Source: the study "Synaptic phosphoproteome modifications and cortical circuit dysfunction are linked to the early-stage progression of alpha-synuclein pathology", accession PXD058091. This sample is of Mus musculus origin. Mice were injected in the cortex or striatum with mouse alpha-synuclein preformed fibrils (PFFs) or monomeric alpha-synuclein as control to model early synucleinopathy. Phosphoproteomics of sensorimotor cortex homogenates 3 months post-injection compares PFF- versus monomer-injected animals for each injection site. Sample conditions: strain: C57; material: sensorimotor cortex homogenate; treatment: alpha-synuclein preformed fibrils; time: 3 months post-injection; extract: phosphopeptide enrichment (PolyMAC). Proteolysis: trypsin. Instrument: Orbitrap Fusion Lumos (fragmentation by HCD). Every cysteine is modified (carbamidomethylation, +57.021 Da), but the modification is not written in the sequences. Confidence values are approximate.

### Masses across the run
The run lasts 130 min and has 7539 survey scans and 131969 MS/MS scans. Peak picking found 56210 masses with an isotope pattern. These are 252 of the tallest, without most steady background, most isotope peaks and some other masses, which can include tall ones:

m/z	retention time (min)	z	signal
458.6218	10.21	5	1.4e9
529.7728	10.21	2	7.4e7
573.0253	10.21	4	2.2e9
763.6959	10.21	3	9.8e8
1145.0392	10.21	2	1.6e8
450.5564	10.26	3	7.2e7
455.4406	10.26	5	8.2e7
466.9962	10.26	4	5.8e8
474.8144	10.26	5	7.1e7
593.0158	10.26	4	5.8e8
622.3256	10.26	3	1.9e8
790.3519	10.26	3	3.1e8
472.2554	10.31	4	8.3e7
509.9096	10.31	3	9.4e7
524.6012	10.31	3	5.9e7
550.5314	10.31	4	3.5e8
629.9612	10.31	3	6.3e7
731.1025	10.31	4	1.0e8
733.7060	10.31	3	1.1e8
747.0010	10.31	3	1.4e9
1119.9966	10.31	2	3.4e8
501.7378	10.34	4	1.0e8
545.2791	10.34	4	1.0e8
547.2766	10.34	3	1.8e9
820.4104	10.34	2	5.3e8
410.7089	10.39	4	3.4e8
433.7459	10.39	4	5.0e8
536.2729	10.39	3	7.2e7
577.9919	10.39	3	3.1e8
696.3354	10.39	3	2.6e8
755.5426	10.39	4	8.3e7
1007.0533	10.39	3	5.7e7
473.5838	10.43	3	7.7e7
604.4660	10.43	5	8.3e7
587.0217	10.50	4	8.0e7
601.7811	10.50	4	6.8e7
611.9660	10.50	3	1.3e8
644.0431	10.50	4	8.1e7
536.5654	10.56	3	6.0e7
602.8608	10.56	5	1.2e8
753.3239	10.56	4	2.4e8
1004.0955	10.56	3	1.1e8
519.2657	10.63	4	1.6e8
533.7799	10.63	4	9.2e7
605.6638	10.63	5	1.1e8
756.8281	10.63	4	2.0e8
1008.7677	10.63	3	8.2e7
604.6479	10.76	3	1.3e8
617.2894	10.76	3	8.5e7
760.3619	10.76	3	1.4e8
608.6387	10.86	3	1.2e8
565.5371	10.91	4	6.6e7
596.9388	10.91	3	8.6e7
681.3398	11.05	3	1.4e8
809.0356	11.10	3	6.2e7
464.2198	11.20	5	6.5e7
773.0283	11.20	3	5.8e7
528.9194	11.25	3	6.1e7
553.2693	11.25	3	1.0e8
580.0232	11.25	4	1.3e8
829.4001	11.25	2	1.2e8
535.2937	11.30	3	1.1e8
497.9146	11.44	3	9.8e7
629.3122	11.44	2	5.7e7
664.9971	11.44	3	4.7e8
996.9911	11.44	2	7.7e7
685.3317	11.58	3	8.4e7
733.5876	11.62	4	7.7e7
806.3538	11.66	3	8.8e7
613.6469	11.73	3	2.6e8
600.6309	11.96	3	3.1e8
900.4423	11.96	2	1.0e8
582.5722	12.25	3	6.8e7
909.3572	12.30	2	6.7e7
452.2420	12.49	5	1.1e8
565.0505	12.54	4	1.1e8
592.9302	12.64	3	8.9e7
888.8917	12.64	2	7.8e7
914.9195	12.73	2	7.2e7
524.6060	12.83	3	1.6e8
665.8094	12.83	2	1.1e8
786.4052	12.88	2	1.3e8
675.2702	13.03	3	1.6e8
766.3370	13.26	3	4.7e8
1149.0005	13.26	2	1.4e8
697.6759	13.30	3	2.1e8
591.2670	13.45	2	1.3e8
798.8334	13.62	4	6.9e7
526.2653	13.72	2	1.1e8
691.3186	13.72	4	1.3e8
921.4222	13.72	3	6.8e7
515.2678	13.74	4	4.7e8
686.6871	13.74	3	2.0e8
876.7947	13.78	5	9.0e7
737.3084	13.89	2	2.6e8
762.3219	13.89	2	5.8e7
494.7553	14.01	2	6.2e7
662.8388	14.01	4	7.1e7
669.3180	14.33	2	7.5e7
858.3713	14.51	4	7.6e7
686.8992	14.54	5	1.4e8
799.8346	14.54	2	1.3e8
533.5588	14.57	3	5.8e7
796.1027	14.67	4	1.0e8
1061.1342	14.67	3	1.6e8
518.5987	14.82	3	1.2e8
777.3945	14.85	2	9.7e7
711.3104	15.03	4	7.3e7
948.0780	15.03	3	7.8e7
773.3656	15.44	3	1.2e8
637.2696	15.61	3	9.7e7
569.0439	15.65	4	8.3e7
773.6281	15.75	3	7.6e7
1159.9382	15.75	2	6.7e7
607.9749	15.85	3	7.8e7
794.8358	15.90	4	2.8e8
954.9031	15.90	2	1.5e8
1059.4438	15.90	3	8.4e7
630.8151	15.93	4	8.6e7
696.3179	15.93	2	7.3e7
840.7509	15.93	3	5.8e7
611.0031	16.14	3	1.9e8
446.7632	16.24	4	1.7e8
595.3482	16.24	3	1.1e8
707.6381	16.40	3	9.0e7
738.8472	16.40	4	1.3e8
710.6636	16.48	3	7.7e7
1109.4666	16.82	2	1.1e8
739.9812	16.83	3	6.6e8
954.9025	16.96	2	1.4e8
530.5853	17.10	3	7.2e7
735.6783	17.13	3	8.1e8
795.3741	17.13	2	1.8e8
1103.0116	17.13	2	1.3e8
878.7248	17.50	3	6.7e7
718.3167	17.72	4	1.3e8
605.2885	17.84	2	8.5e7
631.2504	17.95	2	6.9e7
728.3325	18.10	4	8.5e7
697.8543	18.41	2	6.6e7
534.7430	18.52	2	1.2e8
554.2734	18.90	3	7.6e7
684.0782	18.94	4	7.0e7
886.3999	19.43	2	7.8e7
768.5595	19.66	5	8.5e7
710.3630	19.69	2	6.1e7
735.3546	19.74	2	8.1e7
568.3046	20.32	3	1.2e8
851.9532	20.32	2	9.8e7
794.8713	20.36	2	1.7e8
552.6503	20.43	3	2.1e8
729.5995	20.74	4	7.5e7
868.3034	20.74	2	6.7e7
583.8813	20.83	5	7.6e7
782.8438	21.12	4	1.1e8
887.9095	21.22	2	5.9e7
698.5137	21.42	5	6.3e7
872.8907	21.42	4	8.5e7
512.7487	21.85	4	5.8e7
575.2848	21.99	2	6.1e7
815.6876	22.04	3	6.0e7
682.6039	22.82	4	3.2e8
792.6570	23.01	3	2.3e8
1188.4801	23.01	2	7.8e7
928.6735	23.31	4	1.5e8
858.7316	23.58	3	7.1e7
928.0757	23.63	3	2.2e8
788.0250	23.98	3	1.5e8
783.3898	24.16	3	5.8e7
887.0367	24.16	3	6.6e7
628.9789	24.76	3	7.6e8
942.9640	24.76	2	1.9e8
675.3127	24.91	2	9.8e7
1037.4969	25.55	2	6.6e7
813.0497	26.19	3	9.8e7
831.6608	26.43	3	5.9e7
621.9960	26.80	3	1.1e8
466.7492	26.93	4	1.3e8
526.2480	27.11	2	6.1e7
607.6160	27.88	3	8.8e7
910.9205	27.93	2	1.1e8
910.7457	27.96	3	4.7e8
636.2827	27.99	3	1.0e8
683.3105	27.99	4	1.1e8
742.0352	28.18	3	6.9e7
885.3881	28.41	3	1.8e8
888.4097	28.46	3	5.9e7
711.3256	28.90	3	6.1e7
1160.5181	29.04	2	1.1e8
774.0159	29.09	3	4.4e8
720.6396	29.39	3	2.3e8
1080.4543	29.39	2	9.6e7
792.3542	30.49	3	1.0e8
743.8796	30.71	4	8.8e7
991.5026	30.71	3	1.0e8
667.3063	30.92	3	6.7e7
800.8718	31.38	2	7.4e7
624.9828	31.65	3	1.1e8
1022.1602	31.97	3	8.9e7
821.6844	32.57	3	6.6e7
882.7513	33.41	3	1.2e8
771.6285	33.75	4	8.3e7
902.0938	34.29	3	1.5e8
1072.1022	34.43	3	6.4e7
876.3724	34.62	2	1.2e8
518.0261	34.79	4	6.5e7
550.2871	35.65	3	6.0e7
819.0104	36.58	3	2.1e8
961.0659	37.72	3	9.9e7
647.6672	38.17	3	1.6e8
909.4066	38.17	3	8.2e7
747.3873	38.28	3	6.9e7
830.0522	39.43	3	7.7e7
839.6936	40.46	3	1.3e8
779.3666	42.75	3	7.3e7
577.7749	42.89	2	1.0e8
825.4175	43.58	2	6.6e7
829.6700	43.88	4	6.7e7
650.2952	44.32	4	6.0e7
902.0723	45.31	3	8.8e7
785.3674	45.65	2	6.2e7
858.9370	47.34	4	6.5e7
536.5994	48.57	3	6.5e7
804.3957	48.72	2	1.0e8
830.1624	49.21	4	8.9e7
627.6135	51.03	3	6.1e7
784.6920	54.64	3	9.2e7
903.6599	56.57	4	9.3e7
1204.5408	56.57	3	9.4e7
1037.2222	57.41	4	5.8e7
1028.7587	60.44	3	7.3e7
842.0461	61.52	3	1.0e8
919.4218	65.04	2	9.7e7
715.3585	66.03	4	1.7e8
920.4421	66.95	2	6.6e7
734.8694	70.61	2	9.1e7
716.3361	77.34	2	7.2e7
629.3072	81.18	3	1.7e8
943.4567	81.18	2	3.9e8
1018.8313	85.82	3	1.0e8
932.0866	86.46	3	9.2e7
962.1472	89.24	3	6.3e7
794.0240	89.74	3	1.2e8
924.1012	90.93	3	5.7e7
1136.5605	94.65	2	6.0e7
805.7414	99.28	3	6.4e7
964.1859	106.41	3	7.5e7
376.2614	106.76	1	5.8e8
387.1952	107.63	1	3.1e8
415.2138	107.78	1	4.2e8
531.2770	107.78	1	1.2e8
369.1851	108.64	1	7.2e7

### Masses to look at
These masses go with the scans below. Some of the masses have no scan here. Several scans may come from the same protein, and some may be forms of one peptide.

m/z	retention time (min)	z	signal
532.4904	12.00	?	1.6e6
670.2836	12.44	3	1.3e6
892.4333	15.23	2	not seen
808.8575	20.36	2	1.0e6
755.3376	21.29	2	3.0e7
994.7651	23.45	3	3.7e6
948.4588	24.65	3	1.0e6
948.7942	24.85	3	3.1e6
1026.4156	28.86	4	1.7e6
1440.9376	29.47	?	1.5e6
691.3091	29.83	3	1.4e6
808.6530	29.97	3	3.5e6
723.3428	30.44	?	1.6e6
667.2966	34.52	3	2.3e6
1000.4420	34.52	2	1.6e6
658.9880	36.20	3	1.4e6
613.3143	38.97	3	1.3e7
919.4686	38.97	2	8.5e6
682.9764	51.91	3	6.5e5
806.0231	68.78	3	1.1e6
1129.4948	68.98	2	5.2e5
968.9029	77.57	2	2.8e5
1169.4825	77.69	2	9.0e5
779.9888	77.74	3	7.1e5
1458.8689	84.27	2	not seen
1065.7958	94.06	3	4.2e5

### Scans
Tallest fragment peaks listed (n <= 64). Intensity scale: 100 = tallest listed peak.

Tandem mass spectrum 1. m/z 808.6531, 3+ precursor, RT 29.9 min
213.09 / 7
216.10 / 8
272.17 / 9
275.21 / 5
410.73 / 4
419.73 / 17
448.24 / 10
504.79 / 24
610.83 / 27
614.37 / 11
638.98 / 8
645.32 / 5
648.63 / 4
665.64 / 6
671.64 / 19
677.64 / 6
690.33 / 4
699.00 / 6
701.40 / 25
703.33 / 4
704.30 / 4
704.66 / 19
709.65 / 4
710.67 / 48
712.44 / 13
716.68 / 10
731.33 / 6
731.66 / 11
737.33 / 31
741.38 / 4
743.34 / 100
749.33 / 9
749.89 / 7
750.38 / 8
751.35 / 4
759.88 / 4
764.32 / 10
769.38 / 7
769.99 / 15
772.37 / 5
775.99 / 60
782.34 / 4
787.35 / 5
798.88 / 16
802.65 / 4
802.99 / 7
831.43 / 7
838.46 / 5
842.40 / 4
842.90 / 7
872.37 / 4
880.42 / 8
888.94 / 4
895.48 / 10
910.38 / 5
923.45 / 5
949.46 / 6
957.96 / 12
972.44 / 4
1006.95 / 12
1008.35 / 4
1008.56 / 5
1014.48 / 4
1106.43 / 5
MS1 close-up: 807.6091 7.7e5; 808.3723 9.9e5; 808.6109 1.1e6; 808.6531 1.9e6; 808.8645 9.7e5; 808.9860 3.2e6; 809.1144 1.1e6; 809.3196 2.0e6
Peak annotations:
216.10,b2
272.17,y2
410.73,y7-H2O 2+
419.73,y7 2+
448.24,y8 2+
504.79,y9 2+
610.83,y11 2+
614.37,y5
701.40,y6
772.37,y13 2+
775.99,parent-H3PO4 3+
802.65,parent-H2O 3+
802.99,parent-NH3 3+
831.43,y15-H3PO4 2+
838.46,y7
880.42,y15 2+
888.94,y16-H3PO4 2+
895.48,y8
972.44,y17-H3PO4 2+
1008.56,y9
Candidates, best first: {"TNS(ph)S(ph)DSERS(ph)PDLGHSTQIPR": "medium, 80%", "T(ph)NSS(ph)DSERS(ph)PDLGHSTQIPR": "very low, 5%", "TNS(ph)S(ph)DS(ph)ERSPDLGHSTQIPR": "very low, 5%"}
Too few site-determining ions to place the modification firmly.
Protein: Phosphofurin acidic cluster sorting protein 1 (Pacs1, Q8K212)

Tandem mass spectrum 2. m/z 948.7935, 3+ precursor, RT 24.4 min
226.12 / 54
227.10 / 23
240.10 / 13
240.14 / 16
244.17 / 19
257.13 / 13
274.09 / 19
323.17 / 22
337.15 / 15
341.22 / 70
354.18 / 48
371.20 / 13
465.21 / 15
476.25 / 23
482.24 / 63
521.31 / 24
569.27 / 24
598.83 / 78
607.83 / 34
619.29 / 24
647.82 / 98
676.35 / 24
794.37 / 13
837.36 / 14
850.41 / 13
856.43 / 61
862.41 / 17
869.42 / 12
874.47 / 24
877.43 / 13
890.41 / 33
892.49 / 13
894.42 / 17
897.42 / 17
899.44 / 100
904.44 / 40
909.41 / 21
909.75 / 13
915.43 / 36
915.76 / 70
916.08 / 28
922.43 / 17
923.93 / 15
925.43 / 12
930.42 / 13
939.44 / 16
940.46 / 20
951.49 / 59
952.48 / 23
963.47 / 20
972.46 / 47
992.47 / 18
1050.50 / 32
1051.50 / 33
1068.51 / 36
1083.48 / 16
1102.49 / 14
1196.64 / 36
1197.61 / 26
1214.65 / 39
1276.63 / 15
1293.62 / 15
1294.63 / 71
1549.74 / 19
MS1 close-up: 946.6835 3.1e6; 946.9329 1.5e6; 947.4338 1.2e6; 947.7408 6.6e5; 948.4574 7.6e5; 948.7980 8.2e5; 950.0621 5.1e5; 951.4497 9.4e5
Peak annotations:
226.12,internal PQ
244.17,y2
257.13,internal QQ
323.17,internal QPP
341.22,y3
354.18,b5-H2O
482.24,b6-H2O
521.31,y5-H3PO4
569.27,b7-H2O
598.83,y11-H3PO4 2+
619.29,y5
647.82,y11 2+
676.35,internal PQQQPP
794.37,b9-H2O
922.43,b10-H2O
940.46,b10
972.46,y8
1050.50,b11-H2O
1051.50,b11-NH3
1068.51,b11
1083.48,y9-NH3
1196.64,y11-H3PO4
1276.63,y11-H2O
1293.62,b13
1294.63,y11
1549.74,b15
Candidates, best first: {"GSGVAQSPQQQPQQQPPQPQQPT(ph)PPK with an M+1 precursor": "fairly high, 85%", "something unlisted": "very low, 15%"}
Protein: Phosphofurin acidic cluster sorting protein 1 (Pacs1, Q8K212)

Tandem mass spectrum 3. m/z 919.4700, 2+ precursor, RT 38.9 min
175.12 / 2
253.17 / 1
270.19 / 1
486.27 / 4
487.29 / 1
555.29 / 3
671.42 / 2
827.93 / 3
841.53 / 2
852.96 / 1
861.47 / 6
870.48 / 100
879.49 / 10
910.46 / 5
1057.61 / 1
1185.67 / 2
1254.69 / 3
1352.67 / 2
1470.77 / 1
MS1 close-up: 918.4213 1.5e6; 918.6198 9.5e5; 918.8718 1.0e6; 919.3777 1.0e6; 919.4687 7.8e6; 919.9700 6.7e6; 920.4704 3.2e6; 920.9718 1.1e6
Peak annotations:
175.12,y1
253.17,b2-NH3
270.19,b2
486.27,b4
555.29,b5-H3PO4
671.42,y6
841.53,y8
870.48,parent-H3PO4 2+
910.46,parent-H2O 2+
1057.61,y10
1185.67,y11
1254.69,y12-H3PO4
1352.67,y12
1470.77,y14-H3PO4
Candidates, best first: {"LRTDS(ph)QSEAVAIQAIR": "high, 99%"}
Protein: Arf-GAP with GTPase, ANK repeat and PH domain-containing protein 2 (Agap2, Q3UHD9)

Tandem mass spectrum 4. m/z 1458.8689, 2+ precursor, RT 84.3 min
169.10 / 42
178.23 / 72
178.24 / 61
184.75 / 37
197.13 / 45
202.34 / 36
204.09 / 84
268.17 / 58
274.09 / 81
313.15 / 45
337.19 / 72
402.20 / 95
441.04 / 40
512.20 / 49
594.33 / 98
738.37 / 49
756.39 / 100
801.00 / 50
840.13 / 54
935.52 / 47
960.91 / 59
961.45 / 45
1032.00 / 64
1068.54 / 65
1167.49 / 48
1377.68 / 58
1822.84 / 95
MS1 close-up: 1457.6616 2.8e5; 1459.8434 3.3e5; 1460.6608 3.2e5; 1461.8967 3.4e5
Peak annotations: no assignments
Candidates, best first: not identified

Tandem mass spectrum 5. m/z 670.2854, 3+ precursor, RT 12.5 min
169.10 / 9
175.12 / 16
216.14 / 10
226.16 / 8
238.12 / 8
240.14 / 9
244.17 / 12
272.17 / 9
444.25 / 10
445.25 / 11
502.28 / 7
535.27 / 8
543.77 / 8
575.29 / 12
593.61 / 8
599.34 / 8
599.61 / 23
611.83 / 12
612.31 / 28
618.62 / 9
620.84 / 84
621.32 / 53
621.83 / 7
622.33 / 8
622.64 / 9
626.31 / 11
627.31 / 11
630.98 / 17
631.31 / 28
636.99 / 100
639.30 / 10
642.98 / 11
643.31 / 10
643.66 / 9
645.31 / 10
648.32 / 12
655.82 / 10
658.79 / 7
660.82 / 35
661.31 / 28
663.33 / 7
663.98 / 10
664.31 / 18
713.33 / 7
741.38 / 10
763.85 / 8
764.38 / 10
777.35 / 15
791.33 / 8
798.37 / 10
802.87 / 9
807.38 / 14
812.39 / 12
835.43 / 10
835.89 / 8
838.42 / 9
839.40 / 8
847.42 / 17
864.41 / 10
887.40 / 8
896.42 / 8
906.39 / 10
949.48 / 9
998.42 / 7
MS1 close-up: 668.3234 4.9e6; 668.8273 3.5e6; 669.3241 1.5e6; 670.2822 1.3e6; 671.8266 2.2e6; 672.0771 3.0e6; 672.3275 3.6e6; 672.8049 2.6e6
Peak annotations:
175.12,y1
543.77,y10 2+
612.31,y11 2+
655.82,y12 2+
713.33,y13 2+
763.85,y14 2+
798.37,y15-H2O 2+
807.38,y15 2+
835.43,y7
835.89,y16 2+
864.41,y17 2+
949.48,y9
Candidates, best first: {"GGS(ph)GGSTDSHHGGASYIPER": "medium, 80%", "GGSGGS(ph)TDSHHGGASYIPER": "very low, 10%"}
Too few site-determining ions to place the modification firmly.
Protein: SH3 and multiple ankyrin repeat domains protein 1 (Shank1, D3YZU1)

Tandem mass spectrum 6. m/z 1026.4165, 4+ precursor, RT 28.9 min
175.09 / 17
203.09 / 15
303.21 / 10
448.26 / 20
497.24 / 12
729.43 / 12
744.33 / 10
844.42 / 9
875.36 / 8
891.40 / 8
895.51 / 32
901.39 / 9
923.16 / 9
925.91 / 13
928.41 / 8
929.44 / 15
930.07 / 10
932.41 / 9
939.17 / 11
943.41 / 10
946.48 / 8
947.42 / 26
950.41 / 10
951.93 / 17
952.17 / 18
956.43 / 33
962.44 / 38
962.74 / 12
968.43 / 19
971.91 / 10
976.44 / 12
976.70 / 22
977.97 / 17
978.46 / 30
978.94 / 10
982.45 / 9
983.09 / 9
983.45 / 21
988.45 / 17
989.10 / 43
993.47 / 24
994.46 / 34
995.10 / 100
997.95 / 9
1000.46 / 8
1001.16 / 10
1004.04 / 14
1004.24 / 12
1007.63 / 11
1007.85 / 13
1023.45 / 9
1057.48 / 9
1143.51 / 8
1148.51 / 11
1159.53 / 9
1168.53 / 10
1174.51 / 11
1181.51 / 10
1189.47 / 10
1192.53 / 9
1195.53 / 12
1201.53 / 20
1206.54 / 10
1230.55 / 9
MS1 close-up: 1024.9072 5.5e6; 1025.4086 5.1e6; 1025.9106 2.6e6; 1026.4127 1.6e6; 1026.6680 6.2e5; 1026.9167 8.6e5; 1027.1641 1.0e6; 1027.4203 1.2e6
Peak annotations: no assignments
Candidates, best first: unidentified

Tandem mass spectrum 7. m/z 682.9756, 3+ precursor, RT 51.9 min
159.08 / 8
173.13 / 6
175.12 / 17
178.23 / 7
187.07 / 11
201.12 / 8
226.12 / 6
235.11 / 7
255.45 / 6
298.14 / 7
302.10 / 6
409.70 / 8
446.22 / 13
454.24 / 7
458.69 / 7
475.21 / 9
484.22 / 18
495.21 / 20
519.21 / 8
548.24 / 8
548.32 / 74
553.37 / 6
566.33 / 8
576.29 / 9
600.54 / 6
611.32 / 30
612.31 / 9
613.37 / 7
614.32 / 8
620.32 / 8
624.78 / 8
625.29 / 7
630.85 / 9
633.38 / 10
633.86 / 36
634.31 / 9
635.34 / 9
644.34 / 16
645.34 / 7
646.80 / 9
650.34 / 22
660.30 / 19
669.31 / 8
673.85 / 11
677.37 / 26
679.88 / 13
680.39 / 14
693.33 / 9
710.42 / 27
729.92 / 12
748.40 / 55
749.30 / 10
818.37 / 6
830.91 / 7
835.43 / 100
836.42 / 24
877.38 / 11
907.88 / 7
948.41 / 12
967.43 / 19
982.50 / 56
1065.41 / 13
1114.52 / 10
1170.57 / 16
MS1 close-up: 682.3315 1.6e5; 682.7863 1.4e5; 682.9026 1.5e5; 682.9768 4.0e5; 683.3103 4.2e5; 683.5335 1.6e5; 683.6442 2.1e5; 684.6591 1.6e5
Peak annotations:
159.08,internal SA
173.13,internal SI-CO
175.12,y1
187.07,internal EG
201.12,internal SI
235.11,internal FS
302.10,internal DEG
409.70,y7-NH3 2+
458.69,b8-H2O 2+
484.22,b9-H3PO4 2+
548.32,y4
677.37,y5
748.40,y6
835.43,y7
967.43,b9-H3PO4
982.50,y8
1065.41,b9
1170.57,y10
Candidates, best first: {"HS(ph)KSIDEGMFSAEPYLR": "low, 60%", "HSKS(ph)IDEGMFSAEPYLR": "very low, 30%"}
Too few site-determining ions to place the modification firmly.
Protein: SH3 and multiple ankyrin repeat domains protein 1 (Shank1, D3YZU1)

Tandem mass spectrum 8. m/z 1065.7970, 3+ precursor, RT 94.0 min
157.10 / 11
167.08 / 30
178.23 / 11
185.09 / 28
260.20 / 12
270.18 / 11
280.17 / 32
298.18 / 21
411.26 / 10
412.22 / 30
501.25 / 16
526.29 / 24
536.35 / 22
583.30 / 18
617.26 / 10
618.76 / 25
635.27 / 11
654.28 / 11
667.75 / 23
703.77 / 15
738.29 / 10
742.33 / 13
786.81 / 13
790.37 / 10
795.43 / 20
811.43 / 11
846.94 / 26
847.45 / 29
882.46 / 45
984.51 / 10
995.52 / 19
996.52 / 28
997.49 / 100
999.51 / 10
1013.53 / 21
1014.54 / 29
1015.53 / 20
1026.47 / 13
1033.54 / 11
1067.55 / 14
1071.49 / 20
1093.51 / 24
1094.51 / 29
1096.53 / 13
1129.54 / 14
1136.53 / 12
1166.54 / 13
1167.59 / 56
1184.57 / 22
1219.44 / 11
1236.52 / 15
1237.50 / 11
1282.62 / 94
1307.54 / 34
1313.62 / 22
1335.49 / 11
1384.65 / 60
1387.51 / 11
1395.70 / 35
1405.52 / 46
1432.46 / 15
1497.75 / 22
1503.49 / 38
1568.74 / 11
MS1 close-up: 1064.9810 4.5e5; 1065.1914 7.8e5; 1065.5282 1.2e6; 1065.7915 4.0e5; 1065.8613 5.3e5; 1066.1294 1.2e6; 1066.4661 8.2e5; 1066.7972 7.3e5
Peak annotations:
260.20,y2
280.17,internal PSL-H2O
298.18,internal PSL
411.26,internal PSLI
501.25,b4
526.29,internal PSLID
536.35,y4
667.75,b11-H3PO4 2+
795.43,y7
846.94,y16 2+
847.45,y16 2+ isotope
882.46,y8
997.49,y9
1167.59,y11
1219.44,b10-H3PO4
1282.62,y12
1395.70,y13
1405.52,b12-H3PO4
1432.46,b11
1503.49,b12
Candidates, best first: {"HYTVGS(ph)YDS(ph)FDAPSLIDGIDSGSDYIIK": "medium, 70%", "HYTVGS(ph)Y(ph)DSFDAPSLIDGIDSGSDYIIK": "very low, 5%", "something unlisted": "very low, 25%"}
Too few site-determining ions to place the modification firmly.
Protein: SH3 and multiple ankyrin repeat domains protein 1 (Shank1, D3YZU1), if the peptide is right
Another precursor seems to contribute: TAFDEAIAELDTLSEESYK (2+, m/z 1066.51): b6 635.27, y6 742.33, y9 1071.49, y10 1184.57, y11 1313.62, y12 1384.65

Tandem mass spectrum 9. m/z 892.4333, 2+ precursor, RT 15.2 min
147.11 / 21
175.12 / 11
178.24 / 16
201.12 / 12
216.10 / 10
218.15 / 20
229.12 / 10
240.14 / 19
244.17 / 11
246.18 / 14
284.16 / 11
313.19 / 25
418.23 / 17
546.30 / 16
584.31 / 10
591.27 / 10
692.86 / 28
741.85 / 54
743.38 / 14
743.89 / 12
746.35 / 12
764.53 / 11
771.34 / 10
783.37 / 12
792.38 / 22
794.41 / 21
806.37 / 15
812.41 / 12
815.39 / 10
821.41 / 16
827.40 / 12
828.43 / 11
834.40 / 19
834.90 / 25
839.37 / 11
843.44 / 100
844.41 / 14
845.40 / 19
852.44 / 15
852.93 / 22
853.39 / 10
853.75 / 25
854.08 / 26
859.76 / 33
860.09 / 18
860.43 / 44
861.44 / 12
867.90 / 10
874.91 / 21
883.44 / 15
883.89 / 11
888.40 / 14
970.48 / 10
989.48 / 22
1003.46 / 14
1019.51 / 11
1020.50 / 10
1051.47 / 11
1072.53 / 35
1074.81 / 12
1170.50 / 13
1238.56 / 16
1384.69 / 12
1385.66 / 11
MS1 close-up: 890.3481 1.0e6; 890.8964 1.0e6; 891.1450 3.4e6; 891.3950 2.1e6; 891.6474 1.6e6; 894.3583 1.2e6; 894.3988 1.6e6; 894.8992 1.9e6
Peak annotations:
147.11,y1
201.12,b2
216.10,internal GSA
218.15,y2
284.16,b3-H2O
313.19,internal PSK
418.23,y4
546.30,y5
692.86,y14-H3PO4 2+
741.85,y14 2+
743.38,y15-H3PO4 2+
783.37,y15-H2O 2+
792.38,y15 2+
843.44,parent-H3PO4 2+
883.44,b9-H3PO4
970.48,b10-H3PO4
989.48,y10
1072.53,y11-H3PO4
1170.50,y11
1238.56,b12
1384.69,y14-H3PO4
Candidates, best first: {"LSTPSKT(ph)EGSAVQAEAK": "medium, 75%", "LSTPSKTEGS(ph)AVQAEAK": "very low, 25%"}
Too few site-determining ions to place the modification firmly.
Protein: Arf-GAP with GTPase, ANK repeat and PH domain-containing protein 2 (Agap2, Q3UHD9)

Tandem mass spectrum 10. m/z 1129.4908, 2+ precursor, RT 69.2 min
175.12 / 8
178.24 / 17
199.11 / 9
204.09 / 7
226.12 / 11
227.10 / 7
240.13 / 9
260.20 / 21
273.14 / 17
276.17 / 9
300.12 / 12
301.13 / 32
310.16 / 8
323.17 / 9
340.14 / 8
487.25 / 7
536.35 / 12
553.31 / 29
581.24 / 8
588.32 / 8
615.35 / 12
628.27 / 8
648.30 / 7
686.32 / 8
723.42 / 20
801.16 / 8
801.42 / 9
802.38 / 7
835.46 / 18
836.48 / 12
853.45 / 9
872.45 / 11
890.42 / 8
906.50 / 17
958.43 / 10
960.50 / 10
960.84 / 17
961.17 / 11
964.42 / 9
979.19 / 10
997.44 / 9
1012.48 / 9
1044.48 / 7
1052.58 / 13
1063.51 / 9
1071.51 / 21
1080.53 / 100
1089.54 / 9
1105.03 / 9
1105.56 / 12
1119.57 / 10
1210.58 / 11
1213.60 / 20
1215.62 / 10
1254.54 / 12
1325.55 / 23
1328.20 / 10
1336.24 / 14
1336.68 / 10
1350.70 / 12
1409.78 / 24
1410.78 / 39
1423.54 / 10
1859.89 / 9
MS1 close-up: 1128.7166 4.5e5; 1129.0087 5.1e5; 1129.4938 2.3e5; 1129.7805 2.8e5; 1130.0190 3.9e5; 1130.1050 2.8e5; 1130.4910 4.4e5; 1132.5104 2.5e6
Peak annotations:
260.20,y2
273.14,a2
301.13,b2
536.35,y4
835.46,y7
906.50,y8
1325.55,b12-H3PO4
1423.54,b12
1859.89,y17-H3PO4
Candidates, best first: {"HYT(ph)VGSYDSFDAPSDYIIK": "very low, 35%", "HYTVGS(ph)YDSFDAPSDYIIK": "very low, 25%", "HYTVGSYDS(ph)FDAPSDYIIK": "very low, 25%"}
Too few site-determining ions to place the modification firmly.
Protein: a variant or close relative of SH3 and multiple ankyrin repeat domains protein 1 (Shank1, D3YZU1)

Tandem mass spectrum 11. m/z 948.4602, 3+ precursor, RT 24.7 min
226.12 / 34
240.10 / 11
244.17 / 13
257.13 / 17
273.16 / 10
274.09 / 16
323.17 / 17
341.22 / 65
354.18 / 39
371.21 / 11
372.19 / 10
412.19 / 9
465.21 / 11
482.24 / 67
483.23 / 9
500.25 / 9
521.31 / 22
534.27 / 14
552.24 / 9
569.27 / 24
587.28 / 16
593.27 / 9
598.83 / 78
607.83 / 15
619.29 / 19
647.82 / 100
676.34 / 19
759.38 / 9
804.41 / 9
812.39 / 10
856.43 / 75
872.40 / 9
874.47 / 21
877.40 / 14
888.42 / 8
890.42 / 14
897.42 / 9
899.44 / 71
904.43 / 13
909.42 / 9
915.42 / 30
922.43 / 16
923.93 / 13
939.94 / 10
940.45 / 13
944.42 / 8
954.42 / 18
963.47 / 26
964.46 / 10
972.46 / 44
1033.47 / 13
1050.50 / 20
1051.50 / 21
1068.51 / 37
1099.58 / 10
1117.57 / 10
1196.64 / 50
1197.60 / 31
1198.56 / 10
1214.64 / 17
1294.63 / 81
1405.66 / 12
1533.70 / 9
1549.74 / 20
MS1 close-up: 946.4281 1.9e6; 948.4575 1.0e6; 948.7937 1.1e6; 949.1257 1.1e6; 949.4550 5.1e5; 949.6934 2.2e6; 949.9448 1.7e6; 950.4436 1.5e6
Peak annotations:
226.12,internal PQ
244.17,y2
257.13,internal QQ
323.17,internal QPP
341.22,y3
354.18,b5-H2O
372.19,b5
482.24,b6-H2O
483.23,b6-NH3
500.25,b6
521.31,y5-H3PO4
569.27,b7-H2O
587.28,b7
598.83,y11-H3PO4 2+
619.29,y5
647.82,y11 2+
676.34,internal PQQQPP
812.39,b9
874.47,y8-H3PO4
888.42,y15 2+
922.43,b10-H2O
940.45,b10
972.46,y8
1050.50,b11-H2O
1051.50,b11-NH3
1068.51,b11
1099.58,y10-H3PO4
1196.64,y11-H3PO4
1294.63,y11
1405.66,y12-NH3
1533.70,y13-NH3
1549.74,b15
Candidates, best first: {"GSGVAQSPQQQPQQQPPQPQQPT(ph)PPK": "fairly high, 90%"}
Protein: Phosphofurin acidic cluster sorting protein 1 (Pacs1, Q8K212)

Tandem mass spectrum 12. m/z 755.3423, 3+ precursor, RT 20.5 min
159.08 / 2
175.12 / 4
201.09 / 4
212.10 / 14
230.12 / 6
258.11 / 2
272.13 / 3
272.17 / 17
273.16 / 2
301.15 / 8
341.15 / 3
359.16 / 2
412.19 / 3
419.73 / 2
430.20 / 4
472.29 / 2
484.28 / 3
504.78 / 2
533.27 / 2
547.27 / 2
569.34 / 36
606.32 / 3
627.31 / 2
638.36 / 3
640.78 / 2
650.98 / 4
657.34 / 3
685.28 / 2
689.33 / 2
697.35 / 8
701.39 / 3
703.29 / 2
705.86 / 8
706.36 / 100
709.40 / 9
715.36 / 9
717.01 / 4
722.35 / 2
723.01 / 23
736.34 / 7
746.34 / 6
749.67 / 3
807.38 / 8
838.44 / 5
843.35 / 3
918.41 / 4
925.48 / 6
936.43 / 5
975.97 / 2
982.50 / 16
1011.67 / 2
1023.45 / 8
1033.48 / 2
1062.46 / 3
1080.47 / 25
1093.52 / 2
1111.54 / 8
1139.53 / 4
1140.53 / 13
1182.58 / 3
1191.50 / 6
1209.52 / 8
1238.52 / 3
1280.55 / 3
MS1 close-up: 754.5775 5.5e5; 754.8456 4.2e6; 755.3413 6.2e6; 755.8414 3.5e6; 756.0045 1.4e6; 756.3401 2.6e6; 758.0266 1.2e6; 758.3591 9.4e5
Peak annotations:
175.12,y1
272.17,y2
419.73,y7 2+
504.78,y9 2+
701.39,y6
749.67,parent-NH3 3+
975.97,y18-H3PO4 2+
Candidates, best first: {"TNSSDSERS(ph)PDLGHSTQIPR": "very low, 30%", "TNSS(ph)DSERSPDLGHSTQIPR": "very low, 25%", "TNS(ph)SDSERSPDLGHSTQIPR": "very low, 25%", "TNSSDS(ph)ERSPDLGHSTQIPR": "very low, 5%", "something unlisted": "very low, 15%"}
Too few site-determining ions to place the modification firmly.
Protein: Phosphofurin acidic cluster sorting protein 1 (Pacs1, Q8K212)

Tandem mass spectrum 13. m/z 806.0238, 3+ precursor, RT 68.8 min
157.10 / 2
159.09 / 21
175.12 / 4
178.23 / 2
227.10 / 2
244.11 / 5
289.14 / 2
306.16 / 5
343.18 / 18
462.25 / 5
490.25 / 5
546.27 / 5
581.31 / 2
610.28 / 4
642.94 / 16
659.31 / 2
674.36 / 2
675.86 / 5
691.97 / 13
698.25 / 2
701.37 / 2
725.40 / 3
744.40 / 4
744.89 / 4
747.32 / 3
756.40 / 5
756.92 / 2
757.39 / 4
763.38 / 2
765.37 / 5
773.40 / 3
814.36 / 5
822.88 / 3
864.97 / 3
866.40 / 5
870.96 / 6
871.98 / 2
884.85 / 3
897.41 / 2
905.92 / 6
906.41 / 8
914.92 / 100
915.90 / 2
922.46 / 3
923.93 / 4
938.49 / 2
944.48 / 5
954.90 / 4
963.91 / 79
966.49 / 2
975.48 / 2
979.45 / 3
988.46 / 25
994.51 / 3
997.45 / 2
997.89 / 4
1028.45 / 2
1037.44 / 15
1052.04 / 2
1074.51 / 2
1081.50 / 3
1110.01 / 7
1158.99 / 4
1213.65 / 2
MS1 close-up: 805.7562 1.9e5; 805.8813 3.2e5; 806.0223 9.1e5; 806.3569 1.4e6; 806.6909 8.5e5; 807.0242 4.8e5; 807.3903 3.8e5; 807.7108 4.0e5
Peak annotations:
157.10,b2
159.09,W immonium
175.12,y1
244.11,internal GW
343.18,b3
462.25,a4
490.25,b4
691.97,y17 3+
765.37,y13-H3PO4 2+
814.36,y13 2+
822.88,y14-H3PO4 2+
866.40,y15-H3PO4 2+
914.92,y16-H3PO4 2+
954.90,y16-H2O 2+
963.91,y16 2+
979.45,b17-H3PO4 2+
988.46,y17-H3PO4 2+
1028.45,b17 2+
1037.44,y17 2+
1081.50,y18-H3PO4 2+
1110.01,y19-H3PO4 2+
1158.99,y19 2+
Candidates, best first: {"VGWFPSDCLEEVANRS(ph)QEGR": "fairly high, 90%"}
Protein: SH3 and multiple ankyrin repeat domains protein 1 (Shank1, D3YZU1)

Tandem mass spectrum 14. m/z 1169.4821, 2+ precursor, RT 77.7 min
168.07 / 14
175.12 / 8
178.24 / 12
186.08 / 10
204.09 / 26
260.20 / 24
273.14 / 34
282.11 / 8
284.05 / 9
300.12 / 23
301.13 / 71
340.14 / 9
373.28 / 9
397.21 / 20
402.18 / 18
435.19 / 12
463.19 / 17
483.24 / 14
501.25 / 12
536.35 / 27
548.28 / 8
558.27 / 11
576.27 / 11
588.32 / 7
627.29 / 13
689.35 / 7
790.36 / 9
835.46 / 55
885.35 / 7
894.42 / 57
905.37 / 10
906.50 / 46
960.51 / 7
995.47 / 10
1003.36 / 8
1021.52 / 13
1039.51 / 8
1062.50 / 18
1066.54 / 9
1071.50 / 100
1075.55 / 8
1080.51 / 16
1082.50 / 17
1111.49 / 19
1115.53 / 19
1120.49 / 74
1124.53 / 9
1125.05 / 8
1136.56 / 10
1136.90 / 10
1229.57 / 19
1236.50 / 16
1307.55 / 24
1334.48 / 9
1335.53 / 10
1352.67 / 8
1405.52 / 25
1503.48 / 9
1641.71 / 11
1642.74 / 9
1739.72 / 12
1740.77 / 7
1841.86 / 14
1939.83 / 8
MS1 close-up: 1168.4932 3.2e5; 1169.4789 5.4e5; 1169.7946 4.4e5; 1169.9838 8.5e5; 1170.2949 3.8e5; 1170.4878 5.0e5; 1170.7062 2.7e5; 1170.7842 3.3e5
Peak annotations:
260.20,y2
273.14,a2
282.11,internal PSD-H2O
300.12,internal PSD
301.13,b2
373.28,y3
402.18,b3
463.19,internal PSDY
483.24,b4-H2O
501.25,b4
536.35,y4
558.27,b5
576.27,internal PSDYI
627.29,b6-H3PO4
689.35,internal PSDYII
790.36,b7-H3PO4
835.46,y7
905.37,b8-H3PO4
906.50,y8
1003.36,b8
1021.52,y9
1120.49,parent-H3PO4 2+
1334.48,b11-H3PO4
1405.52,b12-H3PO4
1503.48,b12
1739.72,y15-H3PO4
1939.83,y17-H3PO4
Candidates, best first: {"HYTVGS(ph)YDS(ph)FDAPSDYIIK": "high, 99%"}
Protein: a variant or close relative of SH3 and multiple ankyrin repeat domains protein 1 (Shank1, D3YZU1)

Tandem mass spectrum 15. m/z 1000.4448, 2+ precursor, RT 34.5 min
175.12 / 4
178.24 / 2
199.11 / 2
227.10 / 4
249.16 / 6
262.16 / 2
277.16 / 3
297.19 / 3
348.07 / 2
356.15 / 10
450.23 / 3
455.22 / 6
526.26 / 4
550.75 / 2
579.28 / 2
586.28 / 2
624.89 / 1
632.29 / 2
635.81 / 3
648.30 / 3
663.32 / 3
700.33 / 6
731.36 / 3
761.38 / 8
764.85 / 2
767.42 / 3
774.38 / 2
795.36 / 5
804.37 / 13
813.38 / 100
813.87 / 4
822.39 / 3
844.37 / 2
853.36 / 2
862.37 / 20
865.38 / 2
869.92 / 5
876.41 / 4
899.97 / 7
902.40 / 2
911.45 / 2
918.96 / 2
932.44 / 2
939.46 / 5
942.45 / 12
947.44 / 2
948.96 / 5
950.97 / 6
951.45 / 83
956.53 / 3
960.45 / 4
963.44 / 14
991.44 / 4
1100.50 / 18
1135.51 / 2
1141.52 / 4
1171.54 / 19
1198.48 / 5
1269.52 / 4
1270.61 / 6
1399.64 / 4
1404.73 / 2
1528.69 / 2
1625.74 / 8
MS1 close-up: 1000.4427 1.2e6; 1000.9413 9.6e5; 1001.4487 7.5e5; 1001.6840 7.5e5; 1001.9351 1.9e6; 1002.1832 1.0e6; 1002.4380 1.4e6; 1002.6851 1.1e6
Peak annotations:
175.12,y1
199.11,internal PE-CO
227.10,internal PE
249.16,a2
262.16,y2
277.16,b2
356.15,internal PEE
450.23,y4
455.22,internal PEEV
526.26,internal PEEVA
550.75,y10-H3PO4 2+
579.28,y5
586.28,y11-H3PO4 2+
632.29,b5
635.81,y12-H3PO4 2+
648.30,y6-H3PO4
663.32,internal PEEVAH
700.33,y13-H3PO4 2+
731.36,b6
761.38,y7-H3PO4
764.85,y14-H3PO4 2+
813.38,y15-H3PO4 2+
853.36,y15-H2O 2+
862.37,y15 2+
869.92,y16-H3PO4 2+
876.41,y8-H3PO4
939.46,b8
951.45,parent-H3PO4 2+
963.44,y9-H3PO4
991.44,parent-H2O 2+
1100.50,y10-H3PO4
1141.52,b10
1171.54,y11-H3PO4
1198.48,y10
1269.52,y11
1270.61,y12-H3PO4
1399.64,y13-H3PO4
1528.69,y14-H3PO4
1625.74,y15-H3PO4
Candidates, best first: {"YLPEEVAHSDIS(ph)ETSSR": "high, 98%"}
Protein: Glutamate receptor ionotropic, NMDA 2A (Grin2a, P35436)

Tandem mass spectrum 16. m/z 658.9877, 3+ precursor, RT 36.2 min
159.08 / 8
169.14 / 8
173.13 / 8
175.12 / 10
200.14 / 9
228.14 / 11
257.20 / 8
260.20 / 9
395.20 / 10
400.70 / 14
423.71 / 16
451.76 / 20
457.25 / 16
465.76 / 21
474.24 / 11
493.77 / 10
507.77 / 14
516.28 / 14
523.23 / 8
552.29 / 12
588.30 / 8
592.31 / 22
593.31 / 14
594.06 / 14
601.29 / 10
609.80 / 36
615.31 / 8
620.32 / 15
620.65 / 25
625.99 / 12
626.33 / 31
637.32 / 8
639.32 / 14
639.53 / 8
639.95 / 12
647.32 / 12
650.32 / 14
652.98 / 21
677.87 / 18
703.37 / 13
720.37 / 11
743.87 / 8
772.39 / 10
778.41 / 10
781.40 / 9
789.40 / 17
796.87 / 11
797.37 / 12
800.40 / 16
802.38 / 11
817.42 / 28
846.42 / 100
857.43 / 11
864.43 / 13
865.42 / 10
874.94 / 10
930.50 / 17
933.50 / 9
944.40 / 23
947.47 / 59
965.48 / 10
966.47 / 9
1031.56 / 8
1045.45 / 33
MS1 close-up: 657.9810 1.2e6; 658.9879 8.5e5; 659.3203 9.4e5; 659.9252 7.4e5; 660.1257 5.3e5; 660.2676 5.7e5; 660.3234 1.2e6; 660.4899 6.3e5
Peak annotations:
159.08,internal TG
200.14,internal NL-CO
228.14,internal NL
257.20,b2
260.20,y2
395.20,y7-H3PO4 2+
400.70,b7-NH3 2+
423.71,y8-H3PO4 2+
457.25,b8-NH3 2+
465.76,b8 2+
474.24,y9-H3PO4 2+
507.77,b9-NH3 2+
516.28,b9 2+
523.23,y9 2+
592.31,y5
626.33,parent-H3PO4 3+
652.98,parent-H2O 3+
703.37,b6
720.37,y6
743.87,b14-H3PO4 2+
789.40,y7-H3PO4
800.40,b7-NH3
817.42,b7
846.42,y8-H3PO4
874.94,y16-H3PO4 2+
930.50,b8
944.40,y8
947.47,y9-H3PO4
1031.56,b9
1045.45,y9
Candidates, best first: {"KKSPDFNLTGS(ph)QSNMLK": "fairly high, 95%"}
Protein: Glutamate receptor ionotropic, NMDA 2A (Grin2a, P35436)

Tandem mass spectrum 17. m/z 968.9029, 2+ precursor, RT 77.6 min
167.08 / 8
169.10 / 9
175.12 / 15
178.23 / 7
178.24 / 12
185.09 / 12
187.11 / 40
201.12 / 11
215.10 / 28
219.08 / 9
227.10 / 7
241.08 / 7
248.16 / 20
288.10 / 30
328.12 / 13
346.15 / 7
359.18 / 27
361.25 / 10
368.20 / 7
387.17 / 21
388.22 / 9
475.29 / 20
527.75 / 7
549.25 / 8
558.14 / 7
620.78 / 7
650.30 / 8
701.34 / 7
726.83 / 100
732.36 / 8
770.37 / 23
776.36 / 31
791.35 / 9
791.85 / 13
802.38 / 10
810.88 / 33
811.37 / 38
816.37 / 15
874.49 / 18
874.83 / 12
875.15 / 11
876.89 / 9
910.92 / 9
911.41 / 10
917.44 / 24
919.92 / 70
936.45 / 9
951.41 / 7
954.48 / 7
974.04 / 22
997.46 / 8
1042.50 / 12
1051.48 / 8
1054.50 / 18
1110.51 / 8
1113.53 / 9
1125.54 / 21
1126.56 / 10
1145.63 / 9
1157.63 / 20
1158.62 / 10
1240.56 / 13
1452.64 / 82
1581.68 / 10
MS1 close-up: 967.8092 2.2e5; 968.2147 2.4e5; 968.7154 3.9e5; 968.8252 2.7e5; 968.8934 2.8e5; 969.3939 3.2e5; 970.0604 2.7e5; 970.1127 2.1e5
Peak annotations:
175.12,y1
219.08,b2
288.10,b3-H3PO4
328.12,internal PDD
387.17,b4-H3PO4
527.75,y8 2+
620.78,y10 2+
726.83,y12 2+
770.37,y6
776.36,y13 2+
810.88,y14-H3PO4 2+
811.37,y14-H3PO4 2+ isotope
917.44,y7
919.92,parent-H3PO4 2+
1054.50,y8
1125.54,y9
1240.56,y10
1452.64,y12
Candidates, best first: {"SMS(ph)VPDDAHFSMMVFR": "high, 98%"}
Protein: SH3 and multiple ankyrin repeat domains protein 1 (Shank1, D3YZU1)

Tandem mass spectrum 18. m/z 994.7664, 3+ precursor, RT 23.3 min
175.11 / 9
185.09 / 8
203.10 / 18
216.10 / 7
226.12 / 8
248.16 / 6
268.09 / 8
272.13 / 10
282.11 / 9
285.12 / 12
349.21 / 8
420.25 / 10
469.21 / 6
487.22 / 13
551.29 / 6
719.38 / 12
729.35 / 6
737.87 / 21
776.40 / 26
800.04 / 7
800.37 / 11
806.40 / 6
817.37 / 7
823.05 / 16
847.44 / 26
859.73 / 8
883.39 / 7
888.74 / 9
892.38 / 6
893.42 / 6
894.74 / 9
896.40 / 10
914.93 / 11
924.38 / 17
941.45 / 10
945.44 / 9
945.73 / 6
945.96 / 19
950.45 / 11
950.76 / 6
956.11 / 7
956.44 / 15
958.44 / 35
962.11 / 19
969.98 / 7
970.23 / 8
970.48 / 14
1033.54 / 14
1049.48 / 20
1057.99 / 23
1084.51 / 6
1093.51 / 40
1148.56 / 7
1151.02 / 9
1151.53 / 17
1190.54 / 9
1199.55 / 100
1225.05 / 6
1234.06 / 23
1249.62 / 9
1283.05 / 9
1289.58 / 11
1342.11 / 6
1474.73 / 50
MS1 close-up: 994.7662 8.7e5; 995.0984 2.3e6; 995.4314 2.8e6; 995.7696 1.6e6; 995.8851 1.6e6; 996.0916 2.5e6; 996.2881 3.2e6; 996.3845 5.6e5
Peak annotations:
175.11,y3 2+
185.09,b2-H2O
203.10,b2
216.10,internal SQ
226.12,internal PQ
248.16,y2
272.13,b3-H2O
349.21,y3
420.25,y4
487.22,b5-H3PO4
551.29,y5
719.38,y7
729.35,y15-NH3 2+
737.87,y15 2+
776.40,y8
806.40,y16 2+
847.44,y9
914.93,y18 2+
958.44,y19 2+
962.11,parent-H3PO4 3+
1033.54,y11
1049.48,y21-NH3 2+
1057.99,y21 2+
1084.51,y22-H2O 2+
1093.51,y22 2+
1148.56,y12
1151.02,y23 2+
1151.53,y23 2+ isotope
1190.54,y24-H2O 2+
1199.55,y24 2+
1234.06,y25-H3PO4 2+
1249.62,y13
1283.05,y25 2+
1474.73,y15
Candidates, best first: {"TTSQS(ph)PDAQASCGHPQTDSVAGPAMATTK": "fairly high, 95%"}
Protein: Diacylglycerol kinase eta (Dgkh, D3YXJ0)

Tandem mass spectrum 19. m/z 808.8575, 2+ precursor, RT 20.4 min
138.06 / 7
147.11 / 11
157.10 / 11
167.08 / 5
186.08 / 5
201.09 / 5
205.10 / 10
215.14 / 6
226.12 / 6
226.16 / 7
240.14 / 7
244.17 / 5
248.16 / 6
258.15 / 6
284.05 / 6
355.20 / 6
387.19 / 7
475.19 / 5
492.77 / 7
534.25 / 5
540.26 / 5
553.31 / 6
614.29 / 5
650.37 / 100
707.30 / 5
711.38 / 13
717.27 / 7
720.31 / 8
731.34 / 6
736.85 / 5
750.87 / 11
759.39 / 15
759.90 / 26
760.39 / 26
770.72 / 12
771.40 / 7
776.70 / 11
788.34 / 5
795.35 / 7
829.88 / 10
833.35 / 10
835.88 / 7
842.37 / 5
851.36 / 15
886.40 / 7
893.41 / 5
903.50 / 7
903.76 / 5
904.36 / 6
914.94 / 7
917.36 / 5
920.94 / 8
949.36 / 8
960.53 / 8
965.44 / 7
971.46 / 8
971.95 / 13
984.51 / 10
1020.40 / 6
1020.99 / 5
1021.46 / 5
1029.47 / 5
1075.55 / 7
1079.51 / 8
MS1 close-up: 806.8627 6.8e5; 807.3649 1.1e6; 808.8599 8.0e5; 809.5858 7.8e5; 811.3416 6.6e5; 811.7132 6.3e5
Peak annotations:
553.31,y5
650.37,y6
731.34,y15-H3PO4 2+
903.50,y9
960.53,y10
1075.55,y11
Candidates, best first: {"GSST(ph)EDGPGVPPPSPR": "very low, 35%", "GSS(ph)TEDGPGVPPPSPR": "very low, 35%", "GS(ph)STEDGPGVPPPSPR": "very low, 15%"}
Too few site-determining ions to place the modification firmly.
Protein: SH3 and multiple ankyrin repeat domains protein 1 (Shank1, D3YZU1)

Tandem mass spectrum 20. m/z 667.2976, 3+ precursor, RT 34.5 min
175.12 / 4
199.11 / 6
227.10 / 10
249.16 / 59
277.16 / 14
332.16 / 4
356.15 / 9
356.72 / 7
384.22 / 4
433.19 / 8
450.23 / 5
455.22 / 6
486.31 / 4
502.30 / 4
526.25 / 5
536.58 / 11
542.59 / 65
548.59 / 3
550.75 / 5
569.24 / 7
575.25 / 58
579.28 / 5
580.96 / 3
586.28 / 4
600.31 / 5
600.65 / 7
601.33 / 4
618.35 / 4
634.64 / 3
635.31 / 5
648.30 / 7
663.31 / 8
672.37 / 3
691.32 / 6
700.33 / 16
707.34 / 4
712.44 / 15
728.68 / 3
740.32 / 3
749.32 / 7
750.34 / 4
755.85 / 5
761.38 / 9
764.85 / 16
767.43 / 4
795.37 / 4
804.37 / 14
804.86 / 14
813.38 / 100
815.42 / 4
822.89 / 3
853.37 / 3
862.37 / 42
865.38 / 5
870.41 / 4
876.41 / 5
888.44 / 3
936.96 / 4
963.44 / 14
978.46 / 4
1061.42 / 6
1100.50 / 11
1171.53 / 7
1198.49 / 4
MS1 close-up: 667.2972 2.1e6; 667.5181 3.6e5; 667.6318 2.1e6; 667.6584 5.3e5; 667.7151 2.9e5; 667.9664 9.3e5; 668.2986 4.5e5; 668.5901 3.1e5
Same neutral mass as scan 15, in a different charge state and at about the same time. Recurring here: that scan's b2, y1, y4, y5, y10 and y15 2+.
Peak annotations:
175.12,y1
199.11,internal PE-CO
227.10,internal PE
249.16,a2
277.16,b2
332.16,y3-NH3
356.15,internal PEE
450.23,y4
455.22,internal PEEV
526.25,internal PEEVA
550.75,y10-H3PO4 2+
575.25,y15 3+
579.28,y5
586.28,y11-H3PO4 2+
634.64,parent-H3PO4 3+
648.30,y6-H3PO4
663.31,internal PEEVAH
700.33,y13-H3PO4 2+
740.32,y13-H2O 2+
749.32,y13 2+
761.38,y7-H3PO4
764.85,y14-H3PO4 2+
813.38,y15-H3PO4 2+
853.37,y15-H2O 2+
862.37,y15 2+
876.41,y8-H3PO4
963.44,y9-H3PO4
1061.42,y9
1100.50,y10-H3PO4
1171.53,y11-H3PO4
1198.49,y10
Candidates, best first: {"YLPEEVAHSDIS(ph)ETSSR": "high, 99%"}
Protein: Glutamate receptor ionotropic, NMDA 2A (Grin2a, P35436)

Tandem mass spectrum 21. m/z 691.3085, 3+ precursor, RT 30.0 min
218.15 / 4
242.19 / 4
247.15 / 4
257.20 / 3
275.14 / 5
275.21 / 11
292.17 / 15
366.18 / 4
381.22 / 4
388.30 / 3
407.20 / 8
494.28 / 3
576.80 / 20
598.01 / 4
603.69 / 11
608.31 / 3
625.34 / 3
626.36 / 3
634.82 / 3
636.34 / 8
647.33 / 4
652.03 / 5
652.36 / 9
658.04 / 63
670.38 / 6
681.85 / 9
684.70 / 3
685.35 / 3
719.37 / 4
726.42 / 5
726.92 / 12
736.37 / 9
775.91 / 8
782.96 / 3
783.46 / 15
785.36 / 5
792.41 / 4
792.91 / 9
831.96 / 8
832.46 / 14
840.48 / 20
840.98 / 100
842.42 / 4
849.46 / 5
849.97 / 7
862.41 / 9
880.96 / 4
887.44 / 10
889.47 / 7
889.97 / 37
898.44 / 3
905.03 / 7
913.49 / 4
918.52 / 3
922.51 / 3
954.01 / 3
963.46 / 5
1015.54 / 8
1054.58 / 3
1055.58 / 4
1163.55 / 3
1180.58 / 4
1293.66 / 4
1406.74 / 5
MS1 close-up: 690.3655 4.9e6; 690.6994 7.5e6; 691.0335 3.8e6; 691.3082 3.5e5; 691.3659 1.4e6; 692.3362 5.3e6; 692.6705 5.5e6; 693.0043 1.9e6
Peak annotations:
242.19,y2-H2O
257.20,b2
608.31,y5
736.37,y6
862.41,y8-H3PO4
963.46,y9-H3PO4
Candidates, best first: {"KKS(ph)PDFNLTGS(ph)QSNM(ox)LK with an M+1 precursor": "low, 45%", "KKS(ph)PDFNLT(ph)GSQSNM(ox)LK with an M+1 precursor": "very low, 25%", "KKSPDFNLT(ph)GS(ph)QSNM(ox)LK with an M+1 precursor": "very low, 5%", "something unlisted": "very low, 25%"}
Too few site-determining ions to place the modification firmly.
Protein: Glutamate receptor ionotropic, NMDA 2A (Grin2a, P35436), if the peptide is right

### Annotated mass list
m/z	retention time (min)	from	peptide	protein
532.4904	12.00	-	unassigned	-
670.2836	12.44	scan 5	GGS(ph)GGSTDSHHGGASYIPER (site uncertain)	Shank1
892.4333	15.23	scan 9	LSTPSKT(ph)EGSAVQAEAK (site uncertain)	Agap2
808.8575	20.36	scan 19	GSST(ph)EDGPGVPPPSPR (site uncertain)	Shank1
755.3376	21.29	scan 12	TNSSDSERS(ph)PDLGHSTQIPR (site uncertain)	Pacs1
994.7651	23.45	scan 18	TTSQS(ph)PDAQASCGHPQTDSVAGPAMATTK	Dgkh
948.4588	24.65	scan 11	GSGVAQSPQQQPQQQPPQPQQPT(ph)PPK	Pacs1
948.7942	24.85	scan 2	GSGVAQSPQQQPQQQPPQPQQPT(ph)PPK with an M+1 precursor	Pacs1
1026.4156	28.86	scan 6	unassigned	-
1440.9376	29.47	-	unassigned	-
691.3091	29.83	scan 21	KKS(ph)PDFNLTGS(ph)QSNM(ox)LK with an M+1 precursor (only a guess)	Grin2a, if the peptide is right
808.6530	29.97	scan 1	TNS(ph)S(ph)DSERS(ph)PDLGHSTQIPR (site uncertain)	Pacs1
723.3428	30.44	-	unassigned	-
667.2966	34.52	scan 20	YLPEEVAHSDIS(ph)ETSSR	Grin2a
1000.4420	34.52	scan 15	YLPEEVAHSDIS(ph)ETSSR	Grin2a
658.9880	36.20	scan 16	KKSPDFNLTGS(ph)QSNMLK	Grin2a
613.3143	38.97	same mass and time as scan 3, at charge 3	LRTDS(ph)QSEAVAIQAIR	Agap2
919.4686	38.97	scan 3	LRTDS(ph)QSEAVAIQAIR	Agap2
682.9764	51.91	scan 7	HS(ph)KSIDEGMFSAEPYLR (site uncertain)	Shank1
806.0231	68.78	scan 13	VGWFPSDCLEEVANRS(ph)QEGR	Shank1
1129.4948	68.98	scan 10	HYT(ph)VGSYDSFDAPSDYIIK (site uncertain)	a variant or close relative of Shank1
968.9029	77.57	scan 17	SMS(ph)VPDDAHFSMMVFR	Shank1
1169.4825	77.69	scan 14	HYTVGS(ph)YDS(ph)FDAPSDYIIK	a variant or close relative of Shank1
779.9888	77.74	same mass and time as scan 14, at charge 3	HYTVGS(ph)YDS(ph)FDAPSDYIIK	a variant or close relative of Shank1
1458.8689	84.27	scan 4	unassigned	-
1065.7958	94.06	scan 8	HYTVGS(ph)YDS(ph)FDAPSLIDGIDSGSDYIIK (uncertain)	Shank1, if the peptide is right

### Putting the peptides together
- Scans 1, 2, 11 and 12: 2 peptides of Phosphofurin acidic cluster sorting protein 1 (Pacs1, Q8K212). These scans cover residues 22-47 and 524-543 of its 961 residues.
- Scans 3 and 9: 2 peptides of Arf-GAP with GTPase, ANK repeat and PH domain-containing protein 2 (Agap2, Q3UHD9). These scans cover residues 832-848 and 917-932 of its 1186 residues.
- Scans 5, 7, 10, 13, 14, 17 and 19: 6 peptides of SH3 and multiple ankyrin repeat domains protein 1 (Shank1, D3YZU1) or of its close relatives. Scan 8 may belong here too.
- Scans 15, 16 and 20: 2 peptides of Glutamate receptor ionotropic, NMDA 2A (Grin2a, P35436). These scans cover residues 880-896 and 1051-1067 of its 1464 residues. Scan 21 may belong here too.